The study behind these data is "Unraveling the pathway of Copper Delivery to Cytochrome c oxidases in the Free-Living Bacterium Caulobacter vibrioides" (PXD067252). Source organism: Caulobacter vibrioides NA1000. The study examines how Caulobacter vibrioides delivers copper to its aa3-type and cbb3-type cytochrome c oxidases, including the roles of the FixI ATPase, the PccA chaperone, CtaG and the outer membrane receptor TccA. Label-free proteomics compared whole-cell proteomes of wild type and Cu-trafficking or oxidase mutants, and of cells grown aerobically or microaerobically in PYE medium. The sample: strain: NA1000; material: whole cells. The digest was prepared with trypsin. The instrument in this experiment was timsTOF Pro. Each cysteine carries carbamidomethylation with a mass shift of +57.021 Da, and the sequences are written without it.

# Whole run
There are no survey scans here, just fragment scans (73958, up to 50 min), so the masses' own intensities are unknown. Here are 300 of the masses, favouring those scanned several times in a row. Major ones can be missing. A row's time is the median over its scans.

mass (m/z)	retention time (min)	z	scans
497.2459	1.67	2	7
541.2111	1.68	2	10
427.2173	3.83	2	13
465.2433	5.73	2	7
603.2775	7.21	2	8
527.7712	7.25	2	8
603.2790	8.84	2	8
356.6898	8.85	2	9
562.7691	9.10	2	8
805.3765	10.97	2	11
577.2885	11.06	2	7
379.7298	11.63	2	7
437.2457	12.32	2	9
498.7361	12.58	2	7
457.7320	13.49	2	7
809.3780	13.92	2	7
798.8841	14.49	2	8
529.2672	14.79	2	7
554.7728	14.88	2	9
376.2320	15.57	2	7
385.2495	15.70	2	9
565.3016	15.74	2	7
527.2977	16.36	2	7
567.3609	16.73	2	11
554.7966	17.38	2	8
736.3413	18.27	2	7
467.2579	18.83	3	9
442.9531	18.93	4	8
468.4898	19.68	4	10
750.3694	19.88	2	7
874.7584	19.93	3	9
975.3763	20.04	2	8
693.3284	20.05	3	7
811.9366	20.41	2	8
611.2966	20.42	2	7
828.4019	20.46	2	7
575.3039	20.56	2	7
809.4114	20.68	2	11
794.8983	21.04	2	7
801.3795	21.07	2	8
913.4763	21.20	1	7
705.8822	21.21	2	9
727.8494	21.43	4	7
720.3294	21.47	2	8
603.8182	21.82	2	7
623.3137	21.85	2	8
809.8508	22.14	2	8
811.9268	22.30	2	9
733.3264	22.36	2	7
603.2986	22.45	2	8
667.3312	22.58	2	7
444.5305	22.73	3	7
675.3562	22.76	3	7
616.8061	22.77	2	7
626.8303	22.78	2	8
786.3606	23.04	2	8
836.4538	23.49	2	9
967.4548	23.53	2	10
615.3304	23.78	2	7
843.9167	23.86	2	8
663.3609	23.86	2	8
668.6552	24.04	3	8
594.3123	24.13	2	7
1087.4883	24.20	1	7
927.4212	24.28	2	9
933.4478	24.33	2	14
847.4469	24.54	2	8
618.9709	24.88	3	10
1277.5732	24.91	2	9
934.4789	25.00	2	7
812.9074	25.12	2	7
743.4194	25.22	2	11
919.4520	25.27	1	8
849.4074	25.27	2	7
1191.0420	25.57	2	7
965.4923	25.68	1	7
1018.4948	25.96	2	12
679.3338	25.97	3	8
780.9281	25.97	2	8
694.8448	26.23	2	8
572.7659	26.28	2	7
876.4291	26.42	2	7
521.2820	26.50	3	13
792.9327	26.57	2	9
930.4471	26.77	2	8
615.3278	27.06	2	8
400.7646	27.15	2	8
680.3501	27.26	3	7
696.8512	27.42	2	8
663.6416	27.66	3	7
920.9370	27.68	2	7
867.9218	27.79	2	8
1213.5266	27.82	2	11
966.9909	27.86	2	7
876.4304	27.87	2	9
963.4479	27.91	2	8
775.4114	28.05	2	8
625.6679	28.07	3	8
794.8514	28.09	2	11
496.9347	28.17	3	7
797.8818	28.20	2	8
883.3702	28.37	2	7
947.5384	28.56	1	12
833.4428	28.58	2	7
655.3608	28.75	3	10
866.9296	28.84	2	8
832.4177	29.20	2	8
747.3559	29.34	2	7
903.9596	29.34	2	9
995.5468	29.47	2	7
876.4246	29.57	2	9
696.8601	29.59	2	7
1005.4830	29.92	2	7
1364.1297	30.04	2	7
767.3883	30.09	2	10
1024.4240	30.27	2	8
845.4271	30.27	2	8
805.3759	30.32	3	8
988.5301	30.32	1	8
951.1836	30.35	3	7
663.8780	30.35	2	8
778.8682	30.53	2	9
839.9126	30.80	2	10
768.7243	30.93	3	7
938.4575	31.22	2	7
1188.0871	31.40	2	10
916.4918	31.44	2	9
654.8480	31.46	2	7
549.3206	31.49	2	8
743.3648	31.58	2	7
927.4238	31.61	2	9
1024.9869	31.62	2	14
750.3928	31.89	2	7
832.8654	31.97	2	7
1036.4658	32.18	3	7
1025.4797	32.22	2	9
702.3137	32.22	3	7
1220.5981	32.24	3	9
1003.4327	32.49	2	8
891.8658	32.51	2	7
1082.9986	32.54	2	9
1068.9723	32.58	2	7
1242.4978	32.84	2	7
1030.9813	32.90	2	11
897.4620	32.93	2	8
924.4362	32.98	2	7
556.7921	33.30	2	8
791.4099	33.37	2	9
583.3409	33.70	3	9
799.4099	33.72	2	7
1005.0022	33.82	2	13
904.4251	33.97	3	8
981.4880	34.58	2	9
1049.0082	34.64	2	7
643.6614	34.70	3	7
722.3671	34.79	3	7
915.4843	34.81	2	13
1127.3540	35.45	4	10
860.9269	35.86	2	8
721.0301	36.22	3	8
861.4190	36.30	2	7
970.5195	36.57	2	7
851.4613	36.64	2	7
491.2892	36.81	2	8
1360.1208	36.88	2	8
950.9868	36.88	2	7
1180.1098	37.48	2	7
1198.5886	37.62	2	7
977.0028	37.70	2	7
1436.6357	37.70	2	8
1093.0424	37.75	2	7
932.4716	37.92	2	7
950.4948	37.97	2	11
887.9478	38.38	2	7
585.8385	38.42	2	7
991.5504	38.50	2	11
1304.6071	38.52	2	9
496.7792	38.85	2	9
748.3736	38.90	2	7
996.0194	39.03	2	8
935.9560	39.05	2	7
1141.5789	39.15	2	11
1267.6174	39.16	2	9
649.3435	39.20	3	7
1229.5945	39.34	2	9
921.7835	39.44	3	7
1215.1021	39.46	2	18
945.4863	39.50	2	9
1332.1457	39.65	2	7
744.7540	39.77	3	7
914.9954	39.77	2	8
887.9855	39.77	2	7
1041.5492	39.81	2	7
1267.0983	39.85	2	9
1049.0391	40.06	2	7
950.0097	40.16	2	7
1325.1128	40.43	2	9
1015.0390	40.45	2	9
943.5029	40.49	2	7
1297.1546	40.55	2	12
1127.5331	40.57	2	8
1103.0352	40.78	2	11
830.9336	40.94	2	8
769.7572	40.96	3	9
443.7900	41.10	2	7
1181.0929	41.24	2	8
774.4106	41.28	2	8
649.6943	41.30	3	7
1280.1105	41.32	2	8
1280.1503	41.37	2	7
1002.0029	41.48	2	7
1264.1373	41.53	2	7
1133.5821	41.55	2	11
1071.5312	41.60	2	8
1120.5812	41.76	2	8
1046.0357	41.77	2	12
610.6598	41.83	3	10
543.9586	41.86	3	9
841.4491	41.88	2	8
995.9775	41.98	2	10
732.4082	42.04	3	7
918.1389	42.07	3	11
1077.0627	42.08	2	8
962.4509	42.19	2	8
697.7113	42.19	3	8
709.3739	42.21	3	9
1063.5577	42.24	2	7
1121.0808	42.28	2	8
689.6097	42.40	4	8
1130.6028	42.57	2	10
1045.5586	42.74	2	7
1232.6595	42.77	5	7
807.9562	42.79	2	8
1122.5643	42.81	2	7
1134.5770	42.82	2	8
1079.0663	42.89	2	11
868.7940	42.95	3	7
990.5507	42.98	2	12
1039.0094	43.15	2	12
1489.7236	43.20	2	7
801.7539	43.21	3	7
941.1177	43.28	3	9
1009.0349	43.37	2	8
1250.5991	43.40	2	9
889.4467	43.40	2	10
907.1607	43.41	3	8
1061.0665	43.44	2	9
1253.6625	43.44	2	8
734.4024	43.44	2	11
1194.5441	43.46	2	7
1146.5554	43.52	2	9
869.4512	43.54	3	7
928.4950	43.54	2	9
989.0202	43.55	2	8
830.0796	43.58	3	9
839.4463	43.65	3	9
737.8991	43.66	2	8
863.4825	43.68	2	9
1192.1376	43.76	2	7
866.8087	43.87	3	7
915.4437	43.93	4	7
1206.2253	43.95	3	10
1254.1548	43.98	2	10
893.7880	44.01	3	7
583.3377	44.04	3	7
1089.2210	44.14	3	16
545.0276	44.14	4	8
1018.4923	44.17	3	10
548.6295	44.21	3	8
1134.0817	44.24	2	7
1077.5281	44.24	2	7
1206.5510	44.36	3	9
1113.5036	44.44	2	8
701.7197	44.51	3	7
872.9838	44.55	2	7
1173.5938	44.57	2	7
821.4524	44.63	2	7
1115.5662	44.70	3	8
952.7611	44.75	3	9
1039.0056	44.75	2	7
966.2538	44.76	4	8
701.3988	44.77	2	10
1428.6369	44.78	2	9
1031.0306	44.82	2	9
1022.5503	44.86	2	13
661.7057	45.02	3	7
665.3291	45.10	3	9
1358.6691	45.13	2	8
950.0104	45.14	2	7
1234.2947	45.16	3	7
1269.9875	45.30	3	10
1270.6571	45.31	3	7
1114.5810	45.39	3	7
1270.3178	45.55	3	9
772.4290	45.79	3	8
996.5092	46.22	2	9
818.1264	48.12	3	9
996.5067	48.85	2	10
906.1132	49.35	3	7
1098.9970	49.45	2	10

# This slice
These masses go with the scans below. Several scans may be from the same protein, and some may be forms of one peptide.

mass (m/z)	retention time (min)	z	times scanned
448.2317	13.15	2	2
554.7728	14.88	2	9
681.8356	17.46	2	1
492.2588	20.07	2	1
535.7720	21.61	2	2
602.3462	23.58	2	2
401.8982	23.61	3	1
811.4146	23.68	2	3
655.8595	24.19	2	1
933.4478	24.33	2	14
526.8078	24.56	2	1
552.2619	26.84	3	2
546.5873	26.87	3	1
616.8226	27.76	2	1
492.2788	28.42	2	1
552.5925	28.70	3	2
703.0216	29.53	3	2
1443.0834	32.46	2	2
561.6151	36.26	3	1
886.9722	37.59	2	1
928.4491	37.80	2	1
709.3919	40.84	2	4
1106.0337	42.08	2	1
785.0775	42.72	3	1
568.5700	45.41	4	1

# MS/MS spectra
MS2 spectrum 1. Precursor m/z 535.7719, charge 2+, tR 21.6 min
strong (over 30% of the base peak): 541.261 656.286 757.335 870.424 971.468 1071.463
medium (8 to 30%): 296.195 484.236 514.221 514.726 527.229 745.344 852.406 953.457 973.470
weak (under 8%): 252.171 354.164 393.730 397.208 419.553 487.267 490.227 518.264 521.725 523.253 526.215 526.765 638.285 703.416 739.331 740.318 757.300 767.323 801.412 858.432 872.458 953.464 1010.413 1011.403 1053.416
Peptide call: VTLTDGSSYK
Est. probability: 99%
Peak annotations:
296.195 b3-H2O
397.208 y3
484.236 y4
523.253 y5-H2O
526.765 parent-H2O++
541.261 y5
656.286 y6
739.331 y7-H2O
757.335 y7
852.406 y8-H2O
870.424 y8
953.457 y9-H2O
971.468 y9

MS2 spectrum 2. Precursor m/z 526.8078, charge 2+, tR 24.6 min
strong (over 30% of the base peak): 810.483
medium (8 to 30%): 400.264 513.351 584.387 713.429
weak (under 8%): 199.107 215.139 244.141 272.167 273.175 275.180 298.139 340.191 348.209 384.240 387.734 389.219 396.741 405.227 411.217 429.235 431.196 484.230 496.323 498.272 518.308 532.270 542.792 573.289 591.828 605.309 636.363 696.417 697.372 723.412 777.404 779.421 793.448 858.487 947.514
Peptide call: ELPEALKPR
Est. probability: 99%
Peak annotations:
215.139 a2
272.167 y2
298.139 internal-PEA
340.191 b3
348.209 y6-H2O++
396.741 y7-H2O++
400.264 y3
496.323 y4-NH3
513.351 y4
584.387 y5
713.429 y6
793.448 y7-NH3
810.483 y7

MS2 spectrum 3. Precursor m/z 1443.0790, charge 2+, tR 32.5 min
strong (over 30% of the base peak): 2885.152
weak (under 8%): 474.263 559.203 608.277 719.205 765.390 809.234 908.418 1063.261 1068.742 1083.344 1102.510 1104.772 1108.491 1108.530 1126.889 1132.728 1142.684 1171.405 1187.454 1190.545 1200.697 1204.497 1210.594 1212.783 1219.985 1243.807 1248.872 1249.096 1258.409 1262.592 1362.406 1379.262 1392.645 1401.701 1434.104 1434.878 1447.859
Peptide call: AEGAEGEDEDDFDDGAGPTVSAM(ox)EGELR
Est. probability: 60%
Peak annotations:
474.263 y4
908.418 y8
1108.530 y10
1262.592 y12
1434.104 parent-H2O++
2885.152 parent

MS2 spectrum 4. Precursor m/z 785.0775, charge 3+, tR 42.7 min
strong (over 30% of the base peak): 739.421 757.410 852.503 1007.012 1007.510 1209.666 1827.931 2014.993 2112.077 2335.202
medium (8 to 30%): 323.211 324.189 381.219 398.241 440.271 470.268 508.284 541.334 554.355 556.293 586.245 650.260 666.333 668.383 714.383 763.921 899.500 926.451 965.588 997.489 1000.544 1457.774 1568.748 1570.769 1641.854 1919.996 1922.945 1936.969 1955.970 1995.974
Peptide call: QLVGQGEDVAFEDILADIHKR
Est. probability: 99%
Peak annotations:
323.211 b3-H2O
324.189 b3-NH3
381.219 b4-NH3
398.241 b4
440.271 y3
508.284 b5-H2O
668.383 y5
714.383 y12++
739.421 y6
763.921 y13++
852.503 y7
926.451 b9
965.588 y8
997.489 b10
1007.012 y18++
1007.510 y18++ iso1
1209.666 y10
1641.854 y14
1827.931 y16
1955.970 y17
1995.974 y18-NH3
2112.077 y19

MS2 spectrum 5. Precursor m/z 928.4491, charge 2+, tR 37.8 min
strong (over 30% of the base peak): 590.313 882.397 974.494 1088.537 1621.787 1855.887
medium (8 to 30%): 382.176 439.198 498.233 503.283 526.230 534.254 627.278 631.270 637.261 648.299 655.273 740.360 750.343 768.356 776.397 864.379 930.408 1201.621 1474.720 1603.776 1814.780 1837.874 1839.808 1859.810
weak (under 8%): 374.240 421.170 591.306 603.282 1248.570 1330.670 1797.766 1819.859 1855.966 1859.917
Peptide call: AYFGSELNPTWSEQVK
Est. probability: 95%
Peak annotations:
374.240 y3
382.176 b3
421.170 internal-FGSE
439.198 b4
498.233 a5
503.283 y4
526.230 b5
590.313 y5
627.278 a6
637.261 b6-H2O
655.273 b6
740.360 a7
750.343 b7-H2O
768.356 b7
776.397 y6
882.397 b8
974.494 y8
1088.537 y9
1201.621 y10
1248.570 b11-H2O
1330.670 y11
1474.720 y13
1603.776 y14-H2O
1621.787 y14
1855.887 parent

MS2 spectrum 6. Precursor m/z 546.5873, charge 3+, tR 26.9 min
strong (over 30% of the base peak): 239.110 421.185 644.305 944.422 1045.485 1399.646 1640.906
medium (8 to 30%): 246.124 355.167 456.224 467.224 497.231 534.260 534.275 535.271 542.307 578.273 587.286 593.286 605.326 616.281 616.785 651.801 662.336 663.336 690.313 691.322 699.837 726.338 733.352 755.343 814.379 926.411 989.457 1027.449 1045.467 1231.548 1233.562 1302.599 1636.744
Peptide call: THPAWTGGN(-nh3)AQLMDR
Est. probability: 45%
Alternative assignments: THPAWTGGNAQ(-nh3)LMDR, 25%
Peak annotations (best match):
239.110 b2
421.185 y3
456.224 internal-PAWT
534.275 y4
593.286 b5
616.281 y11++
651.801 y12++
662.336 y5
691.322 y13-H2O++
733.352 y6
926.411 y9-H2O
944.422 y9
1027.449 y10-H2O
1045.467 y10
1231.548 y11
1302.599 y12
1399.646 y13

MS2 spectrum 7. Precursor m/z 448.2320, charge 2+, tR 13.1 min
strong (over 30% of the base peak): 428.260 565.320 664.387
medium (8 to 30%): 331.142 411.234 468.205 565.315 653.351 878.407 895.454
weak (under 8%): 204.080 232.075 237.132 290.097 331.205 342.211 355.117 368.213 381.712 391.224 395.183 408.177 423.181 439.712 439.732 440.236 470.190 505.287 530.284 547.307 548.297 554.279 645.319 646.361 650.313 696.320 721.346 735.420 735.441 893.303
Peptide call: CAVHPGVR
Est. probability: 99%
Peak annotations:
204.080 a2
232.075 b2
237.132 internal-VH
331.142 b3
331.205 y3
368.213 y7++
411.234 y4-NH3
428.260 y4
439.712 parent-NH3++
468.205 b4
548.297 y5-NH3
565.320 y5
664.387 y6
721.346 b7
735.420 y7
895.454 parent

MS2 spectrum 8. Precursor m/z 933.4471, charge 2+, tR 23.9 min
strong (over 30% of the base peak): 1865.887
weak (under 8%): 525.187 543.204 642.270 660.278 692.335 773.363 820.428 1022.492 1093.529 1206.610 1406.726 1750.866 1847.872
Peptide call: DENTTVIASDKPAAYDR
Est. probability: 90%
Peak annotations:
543.204 b5-H2O
642.270 b6-H2O
660.278 b6
692.335 y6
773.363 b7
820.428 y7
1022.492 y9
1093.529 y10
1206.610 y11
1406.726 y13
1750.866 y16
1865.887 parent

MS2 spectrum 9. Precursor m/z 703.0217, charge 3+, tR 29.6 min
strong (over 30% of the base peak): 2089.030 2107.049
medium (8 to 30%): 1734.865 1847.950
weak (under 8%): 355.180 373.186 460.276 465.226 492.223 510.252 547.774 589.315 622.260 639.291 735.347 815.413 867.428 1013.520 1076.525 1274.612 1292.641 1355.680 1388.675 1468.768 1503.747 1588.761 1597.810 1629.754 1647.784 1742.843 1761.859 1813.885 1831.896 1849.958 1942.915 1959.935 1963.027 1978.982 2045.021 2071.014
Peptide call: QMLHEIGREPTPEELAEK
Est. probability: 99%
Peak annotations:
355.180 b3-H2O
373.186 b3
460.276 y4
510.252 b4
547.774 b9++
589.315 y5
622.260 b5-NH3
639.291 b5
735.347 b6-NH3
815.413 y7
1013.520 y9
1076.525 b9-H2O
1292.641 b11
1355.680 y12
1468.768 y13
1597.810 y14
1629.754 b14-H2O
1647.784 b14
1734.865 y15
1742.843 b15-H2O
1813.885 b16-H2O
1831.896 b16
1847.950 y16
1942.915 b17-H2O
1978.982 y17
2107.049 parent

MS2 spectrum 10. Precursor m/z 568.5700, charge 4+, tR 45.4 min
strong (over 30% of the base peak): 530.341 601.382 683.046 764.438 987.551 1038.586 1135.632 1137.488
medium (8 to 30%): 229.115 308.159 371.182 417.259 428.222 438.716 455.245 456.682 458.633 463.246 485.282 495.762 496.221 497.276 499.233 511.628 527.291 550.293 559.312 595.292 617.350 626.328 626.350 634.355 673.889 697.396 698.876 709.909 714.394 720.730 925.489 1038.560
Peptide call: LNNNRIEALVEQLYAINKR
Est. probability: 90%
Peak annotations:
417.259 y3
463.246 b8++
530.341 y4
559.312 y9-NH3++
595.292 b5-NH3
601.382 y5
617.350 y10++
673.889 y11++
764.438 y6
925.489 b8
1038.560 b9

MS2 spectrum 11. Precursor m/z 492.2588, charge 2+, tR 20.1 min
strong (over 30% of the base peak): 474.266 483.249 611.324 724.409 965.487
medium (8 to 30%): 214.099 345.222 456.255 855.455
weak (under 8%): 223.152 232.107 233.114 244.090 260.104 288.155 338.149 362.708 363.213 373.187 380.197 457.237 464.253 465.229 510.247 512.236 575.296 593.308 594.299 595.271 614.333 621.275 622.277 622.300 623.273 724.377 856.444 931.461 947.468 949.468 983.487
Relative to scan 9, this peptide measures about 1123.54 Da lighter. The peaks in common include scan 9's b3 and b4. Shifted by that mass: that scan's y13 to 345.222 (y3 here), y14 to 474.266 (y4 here), y15 to 611.324 (y5 here), y16 to 724.409 (y6 here), y17 to 855.455 (y7 here).
Peptide call: QMLHEIGR
Est. probability: 99%
Peak annotations:
232.107 a2
260.104 b2
345.222 y3
362.708 y6++
373.187 b3
456.255 y4-H2O
457.237 y4-NH3
474.266 y4
483.249 parent-H2O++
510.247 b4
593.308 y5-H2O
594.299 y5-NH3
611.324 y5
621.275 b5-H2O
724.409 y6
855.455 y7

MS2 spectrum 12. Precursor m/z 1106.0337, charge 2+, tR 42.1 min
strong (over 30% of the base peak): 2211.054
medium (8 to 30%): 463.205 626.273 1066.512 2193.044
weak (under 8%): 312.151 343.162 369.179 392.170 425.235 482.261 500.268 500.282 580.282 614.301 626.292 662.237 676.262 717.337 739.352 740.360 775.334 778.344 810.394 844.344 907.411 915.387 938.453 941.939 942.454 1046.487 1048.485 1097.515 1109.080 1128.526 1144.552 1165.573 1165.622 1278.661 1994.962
Peptide call: ESLGLDCSALVQQALYACGR
Est. probability: 99%
Peak annotations:
312.151 b3-H2O
369.179 b4-H2O
392.170 y3
463.205 y4
482.261 b5-H2O
500.268 b5
626.273 y5
739.352 y6
775.334 b7
810.394 y7
844.344 b8-H2O
915.387 b9-H2O
938.453 y8
1046.487 b10
1066.512 y9
1097.515 parent-NH3++
1165.573 y10
1278.661 y11
1994.962 y18
2211.054 parent

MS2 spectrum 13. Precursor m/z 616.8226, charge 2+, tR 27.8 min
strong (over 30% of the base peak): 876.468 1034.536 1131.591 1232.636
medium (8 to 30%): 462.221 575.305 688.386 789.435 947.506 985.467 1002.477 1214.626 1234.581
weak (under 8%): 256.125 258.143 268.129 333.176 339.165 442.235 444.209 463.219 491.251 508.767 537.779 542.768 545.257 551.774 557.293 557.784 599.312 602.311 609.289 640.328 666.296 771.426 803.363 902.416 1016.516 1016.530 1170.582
Peptide call: TPSASTLIEGEK
Est. probability: 99%
Peak annotations:
258.143 a3
268.129 b3-H2O
333.176 y3
339.165 b4-H2O
444.209 b5
462.221 y4
508.767 y10-H2O++
545.257 b6
557.293 y5-H2O
557.784 y11-NH3++
575.305 y5
640.328 b7-H2O
688.386 y6
771.426 b8
789.435 y7
876.468 y8
947.506 y9
1016.530 y10-H2O
1034.536 y10
1131.591 y11
1232.636 parent

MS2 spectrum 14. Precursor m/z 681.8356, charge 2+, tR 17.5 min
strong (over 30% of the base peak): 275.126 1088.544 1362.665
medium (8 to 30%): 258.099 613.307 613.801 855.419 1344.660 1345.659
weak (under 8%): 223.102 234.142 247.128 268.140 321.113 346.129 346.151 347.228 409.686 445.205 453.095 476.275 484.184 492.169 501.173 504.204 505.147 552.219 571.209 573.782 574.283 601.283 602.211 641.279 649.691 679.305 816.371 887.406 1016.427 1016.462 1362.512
Peptide call: HHPEVTDAQ(deam)ISK
Est. probability: 99%
Peak annotations:
234.142 y2
247.128 a2
275.126 b2
347.228 y3
476.275 y4
613.307 y11++
816.371 b7
887.406 b8
1016.427 b9
1088.544 y10
1362.665 parent

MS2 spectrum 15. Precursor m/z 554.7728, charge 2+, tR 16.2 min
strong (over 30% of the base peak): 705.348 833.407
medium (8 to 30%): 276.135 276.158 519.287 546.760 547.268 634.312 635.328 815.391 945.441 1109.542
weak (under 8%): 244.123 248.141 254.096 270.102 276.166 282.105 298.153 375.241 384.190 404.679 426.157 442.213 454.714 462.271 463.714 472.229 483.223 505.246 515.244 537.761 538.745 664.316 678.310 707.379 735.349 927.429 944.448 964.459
Peptide call: FQQADGSVTR
Est. probability: 99%
Peak annotations:
248.141 a2
276.135 b2
276.166 y2
375.241 y3
462.271 y4
472.229 y9-H2O++
519.287 y5
634.312 y6
705.348 y7
815.391 y8-H2O
833.407 y8
944.448 y9-NH3

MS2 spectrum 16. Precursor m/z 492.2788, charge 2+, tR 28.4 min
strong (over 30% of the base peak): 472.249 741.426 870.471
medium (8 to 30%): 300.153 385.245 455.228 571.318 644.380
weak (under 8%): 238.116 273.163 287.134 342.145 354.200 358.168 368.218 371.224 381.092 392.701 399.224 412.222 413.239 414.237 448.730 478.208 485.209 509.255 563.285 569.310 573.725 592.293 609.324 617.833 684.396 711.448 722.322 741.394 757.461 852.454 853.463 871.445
Peptide call: LEGLVPAER
Est. probability: 99%
Peak annotations:
287.134 y2-NH3
300.153 b3
358.168 y3-NH3
371.224 y7++
385.245 a4
399.224 internal-EGLV
413.239 b4
455.228 y4-NH3
472.249 y4
571.318 y5
684.396 y6
741.426 y7
852.454 y8-H2O
870.471 y8

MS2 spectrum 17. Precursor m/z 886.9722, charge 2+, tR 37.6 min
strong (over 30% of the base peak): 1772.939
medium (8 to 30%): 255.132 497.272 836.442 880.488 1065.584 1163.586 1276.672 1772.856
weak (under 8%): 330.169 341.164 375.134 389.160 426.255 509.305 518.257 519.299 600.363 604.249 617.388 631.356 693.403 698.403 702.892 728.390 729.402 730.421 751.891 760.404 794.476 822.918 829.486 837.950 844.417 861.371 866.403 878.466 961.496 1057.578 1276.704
Peptide call: TPAGGLITTCANLTNLR
Est. probability: 90%
Peak annotations:
497.272 b6
730.421 y6
836.442 y16++
878.466 parent-NH3++
961.496 y8
1163.586 y10
1276.672 y11
1772.939 parent

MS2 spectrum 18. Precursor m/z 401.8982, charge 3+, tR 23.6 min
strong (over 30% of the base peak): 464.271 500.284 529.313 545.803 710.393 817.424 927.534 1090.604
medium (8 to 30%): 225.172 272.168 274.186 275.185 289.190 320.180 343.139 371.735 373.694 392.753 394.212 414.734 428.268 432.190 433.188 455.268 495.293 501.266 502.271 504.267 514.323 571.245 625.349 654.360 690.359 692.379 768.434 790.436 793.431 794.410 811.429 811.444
Peptide call: LYVTARPEVR
Est. probability: 99%
Peak annotations:
274.186 y2
320.180 y5-NH3++
414.734 y7++
455.268 y8-H2O++
464.271 y8++
500.284 y4
545.803 y9++
710.393 y6-NH3
811.444 y7-NH3
927.534 y8
1090.604 y9

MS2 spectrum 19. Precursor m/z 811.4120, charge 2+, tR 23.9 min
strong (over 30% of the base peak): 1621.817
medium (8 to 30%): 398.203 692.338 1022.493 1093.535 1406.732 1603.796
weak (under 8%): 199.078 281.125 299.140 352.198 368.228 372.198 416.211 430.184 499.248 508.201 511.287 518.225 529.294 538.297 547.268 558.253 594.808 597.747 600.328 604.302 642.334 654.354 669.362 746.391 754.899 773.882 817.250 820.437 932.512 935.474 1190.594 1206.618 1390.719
Against scan 8, this peptide measures about 244.07 Da lighter. The peaks in common include that scan's y6, y7, y9, y10, y11 and y13. Shifted by that mass: that scan's b6 to 416.211 (b4 here), b7 to 529.294 (b5 here).
Peptide call: NTTVIASDKPAAYDR
Est. probability: 99%
Peak annotations:
299.140 b3-H2O
368.228 internal-KPAA
398.203 b4-H2O
416.211 b4
511.287 b5-H2O
518.225 internal-PAAYD
529.294 b5
547.268 y10++
594.808 y11-H2O++
600.328 b6
669.362 b7-H2O
692.338 y6
820.437 y7
935.474 y8
1022.493 y9
1093.535 y10
1206.618 y11
1406.732 y13
1621.817 parent

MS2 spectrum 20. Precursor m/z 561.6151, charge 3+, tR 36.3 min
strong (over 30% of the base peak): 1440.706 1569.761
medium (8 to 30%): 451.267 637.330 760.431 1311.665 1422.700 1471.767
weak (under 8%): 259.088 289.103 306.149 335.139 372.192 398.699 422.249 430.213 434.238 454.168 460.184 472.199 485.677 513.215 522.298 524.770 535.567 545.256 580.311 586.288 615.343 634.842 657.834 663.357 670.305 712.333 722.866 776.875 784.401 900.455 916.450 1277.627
Peptide call: IEEIREEFGEYLR
Est. probability: 99%
Peak annotations:
434.238 y3-NH3
451.267 y3
580.311 y4
637.330 y5
776.875 y12-NH3++
784.401 y6
1311.665 y10
1422.700 y11-H2O
1440.706 y11
1569.761 y12

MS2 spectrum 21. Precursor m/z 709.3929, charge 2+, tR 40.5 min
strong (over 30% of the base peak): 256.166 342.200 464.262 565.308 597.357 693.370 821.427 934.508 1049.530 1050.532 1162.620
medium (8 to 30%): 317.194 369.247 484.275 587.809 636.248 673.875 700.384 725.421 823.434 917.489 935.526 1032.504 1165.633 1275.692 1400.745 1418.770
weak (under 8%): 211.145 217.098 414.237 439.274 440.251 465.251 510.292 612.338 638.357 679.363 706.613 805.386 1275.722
Peptide call: AALLDLQQTFAAR
Est. probability: 99%
Peak annotations:
256.166 b3
317.194 y3
342.200 internal-LLD
369.247 b4
464.262 y4
484.275 b5
565.308 y5
597.357 b6
638.357 y11++
673.875 y12++
693.370 y6
700.384 parent-H2O++
725.421 b7
821.427 y7
917.489 y8-NH3
934.508 y8
1032.504 y9-NH3
1049.530 y9
1050.532 y9 iso1
1162.620 y10
1275.692 y11

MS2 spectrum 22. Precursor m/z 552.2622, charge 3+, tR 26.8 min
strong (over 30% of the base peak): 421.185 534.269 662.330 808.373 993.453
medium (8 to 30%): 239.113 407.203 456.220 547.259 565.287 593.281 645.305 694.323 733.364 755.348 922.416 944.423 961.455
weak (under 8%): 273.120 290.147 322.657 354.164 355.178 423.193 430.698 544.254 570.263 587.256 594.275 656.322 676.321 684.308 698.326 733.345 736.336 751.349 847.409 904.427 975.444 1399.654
Peptide call: THPAWTGGNAQLMDR
Est. probability: 99%
Peak annotations:
239.113 b2
273.120 y2-NH3
290.147 y2
355.178 internal-PAW
407.203 b4
421.185 y3
456.220 internal-PAWT
534.269 y4
565.287 a5
570.263 internal-PAWTGG
593.281 b5
645.305 y5-NH3
662.330 y5
676.321 b6-H2O
694.323 b6
733.345 b7-H2O
733.364 y6
751.349 b7
808.373 b8
847.409 y7
904.427 y8
922.416 b9
944.423 y9-NH3
961.455 y9
975.444 b10-H2O
993.453 b10

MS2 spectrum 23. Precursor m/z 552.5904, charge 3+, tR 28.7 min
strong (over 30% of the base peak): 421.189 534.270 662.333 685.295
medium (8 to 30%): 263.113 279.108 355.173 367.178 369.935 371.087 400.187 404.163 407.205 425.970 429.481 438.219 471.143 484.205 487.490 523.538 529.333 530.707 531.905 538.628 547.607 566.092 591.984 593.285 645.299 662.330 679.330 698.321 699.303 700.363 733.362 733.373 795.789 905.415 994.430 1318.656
Against scan 22, this peptide measures about 0.98 Da heavier. Shared peaks include scan 22's b4, b5, y3, y4, y5 and y6. Moved by the same mass: scan 22's b10 to 994.430, y8 to 905.415.
Peptide call: THPAWTGGN(deam)AQLMDR
Est. probability: 95%
Peak annotations:
367.178 b7-H2O++
404.163 y3-NH3
407.205 b4
421.189 y3
534.270 y4
593.285 b5
645.299 y5-NH3
662.330 y5
733.362 y6
905.415 y8
994.430 b10

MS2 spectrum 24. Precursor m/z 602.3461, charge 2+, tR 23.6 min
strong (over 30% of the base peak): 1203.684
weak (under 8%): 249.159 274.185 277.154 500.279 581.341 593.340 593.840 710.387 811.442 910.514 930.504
Peptide call: LYVTARPEVR
Est. probability: 90%
Peak annotations:
249.159 a2
274.185 y2
277.154 b2
500.279 y4
593.340 parent-H2O++
593.840 parent-NH3++
710.387 y6-NH3
811.442 y7-NH3
910.514 y8-NH3
930.504 b8
1203.684 parent

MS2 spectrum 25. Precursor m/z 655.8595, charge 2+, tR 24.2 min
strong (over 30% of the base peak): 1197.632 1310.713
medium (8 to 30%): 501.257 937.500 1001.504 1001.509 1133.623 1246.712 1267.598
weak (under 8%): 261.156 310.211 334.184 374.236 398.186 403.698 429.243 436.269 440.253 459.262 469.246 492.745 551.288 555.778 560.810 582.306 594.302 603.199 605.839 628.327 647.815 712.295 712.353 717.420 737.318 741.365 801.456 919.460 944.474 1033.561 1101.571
Peptide call: IPVHM(ox)IETINK
Est. probability: 99%
Peak annotations:
261.156 y2
310.211 b3
374.236 y3
398.186 internal-HM(ox)I
469.246 b8++
492.745 y8-NH3++
501.257 y8++
594.302 b5
717.420 y6
919.460 b8-H2O
937.500 b8
1001.509 y8
1197.632 y10
1310.713 parent

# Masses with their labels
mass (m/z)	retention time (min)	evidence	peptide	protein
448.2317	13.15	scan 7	CAVHPGVR	cmk
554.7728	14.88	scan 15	FQQADGSVTR	Sensory/regulatory protein RpfC (A0A0H3CBU6)
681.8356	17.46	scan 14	HHPEVTDAQ(deam)ISK	Conserved hypothetical cytosolic protein (A0A0H3CET9)
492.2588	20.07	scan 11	QMLHEIGR	rpoD
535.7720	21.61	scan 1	VTLTDGSSYK	rpmE
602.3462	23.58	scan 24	LYVTARPEVR	cmk
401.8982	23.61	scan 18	LYVTARPEVR	cmk
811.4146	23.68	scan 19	NTTVIASDKPAAYDR	rpoD
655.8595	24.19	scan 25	IPVHM(ox)IETINK	rpoD
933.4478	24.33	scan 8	DENTTVIASDKPAAYDR	rpoD
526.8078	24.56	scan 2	ELPEALKPR	Small heat shock protein (A0A0H3CAF1)
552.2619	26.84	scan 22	THPAWTGGNAQLMDR	rpmE
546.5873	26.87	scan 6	THPAWTGGN(-nh3)AQLMDR (only a guess)	rpmE, if the peptide is right
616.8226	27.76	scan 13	TPSASTLIEGEK	Small heat shock protein (A0A0H3CAF1)
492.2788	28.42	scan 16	LEGLVPAER	NlpC/P60 family protein (A0A0H3CC60)
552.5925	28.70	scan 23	THPAWTGGN(deam)AQLMDR	rpmE
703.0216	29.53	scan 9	QMLHEIGREPTPEELAEK	rpoD
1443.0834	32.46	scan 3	AEGAEGEDEDDFDDGAGPTVSAM(ox)EGELR (uncertain)	rpoD, if the peptide is right
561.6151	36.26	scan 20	IEEIREEFGEYLR	Sensory/regulatory protein RpfC (A0A0H3CBU6)
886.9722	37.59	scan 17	TPAGGLITTCANLTNLR	Sensory/regulatory protein RpfC (A0A0H3CBU6)
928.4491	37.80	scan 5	AYFGSELNPTWSEQVK	rpoD
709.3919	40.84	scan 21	AALLDLQQTFAAR	cmk
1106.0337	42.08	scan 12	ESLGLDCSALVQQALYACGR	NlpC/P60 family protein (A0A0H3CC60)
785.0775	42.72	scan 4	QLVGQGEDVAFEDILADIHKR	cmk
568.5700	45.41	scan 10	LNNNRIEALVEQLYAINKR	rpoD

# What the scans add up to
- Scans 1, 22 and 23: 2 peptides of Large ribosomal subunit protein bL31 (rpmE, B8H4M5). These scans cover residues 14-23 and 43-57 of its 76 residues. Scan 6 may belong here too.
- Scans 2 and 13: 2 peptides of Small heat shock protein (CCNA_02341, A0A0H3CAF1). These scans cover residues 125-133 and 139-150 of its 152 residues.
- Scans 4, 7, 18, 21 and 24: 4 peptides of Cytidylate kinase (cmk, B8H6A7). These scans cover residues 86-106, 129-138 and 145-165 of its 213 residues.
- Scans 5, 8, 9, 10, 11, 19 and 25: 7 peptides of RNA polymerase sigma factor RpoD (rpoD, P52324). These scans cover residues 94-110, 301-319, 344-359, 491-501 and 508-525 of its 652 residues. Scan 3 may belong here too.
- Scans 12 and 16: 2 peptides of NlpC/P60 family protein (CCNA_03031, A0A0H3CC60). These scans cover residues 20-28 and 182-201 of its 279 residues.
- Scans 15, 17 and 20: 3 peptides of Sensory/regulatory protein RpfC (CCNA_02945, A0A0H3CBU6). These scans cover residues 96-108, 114-130 and 452-461 of its 653 residues.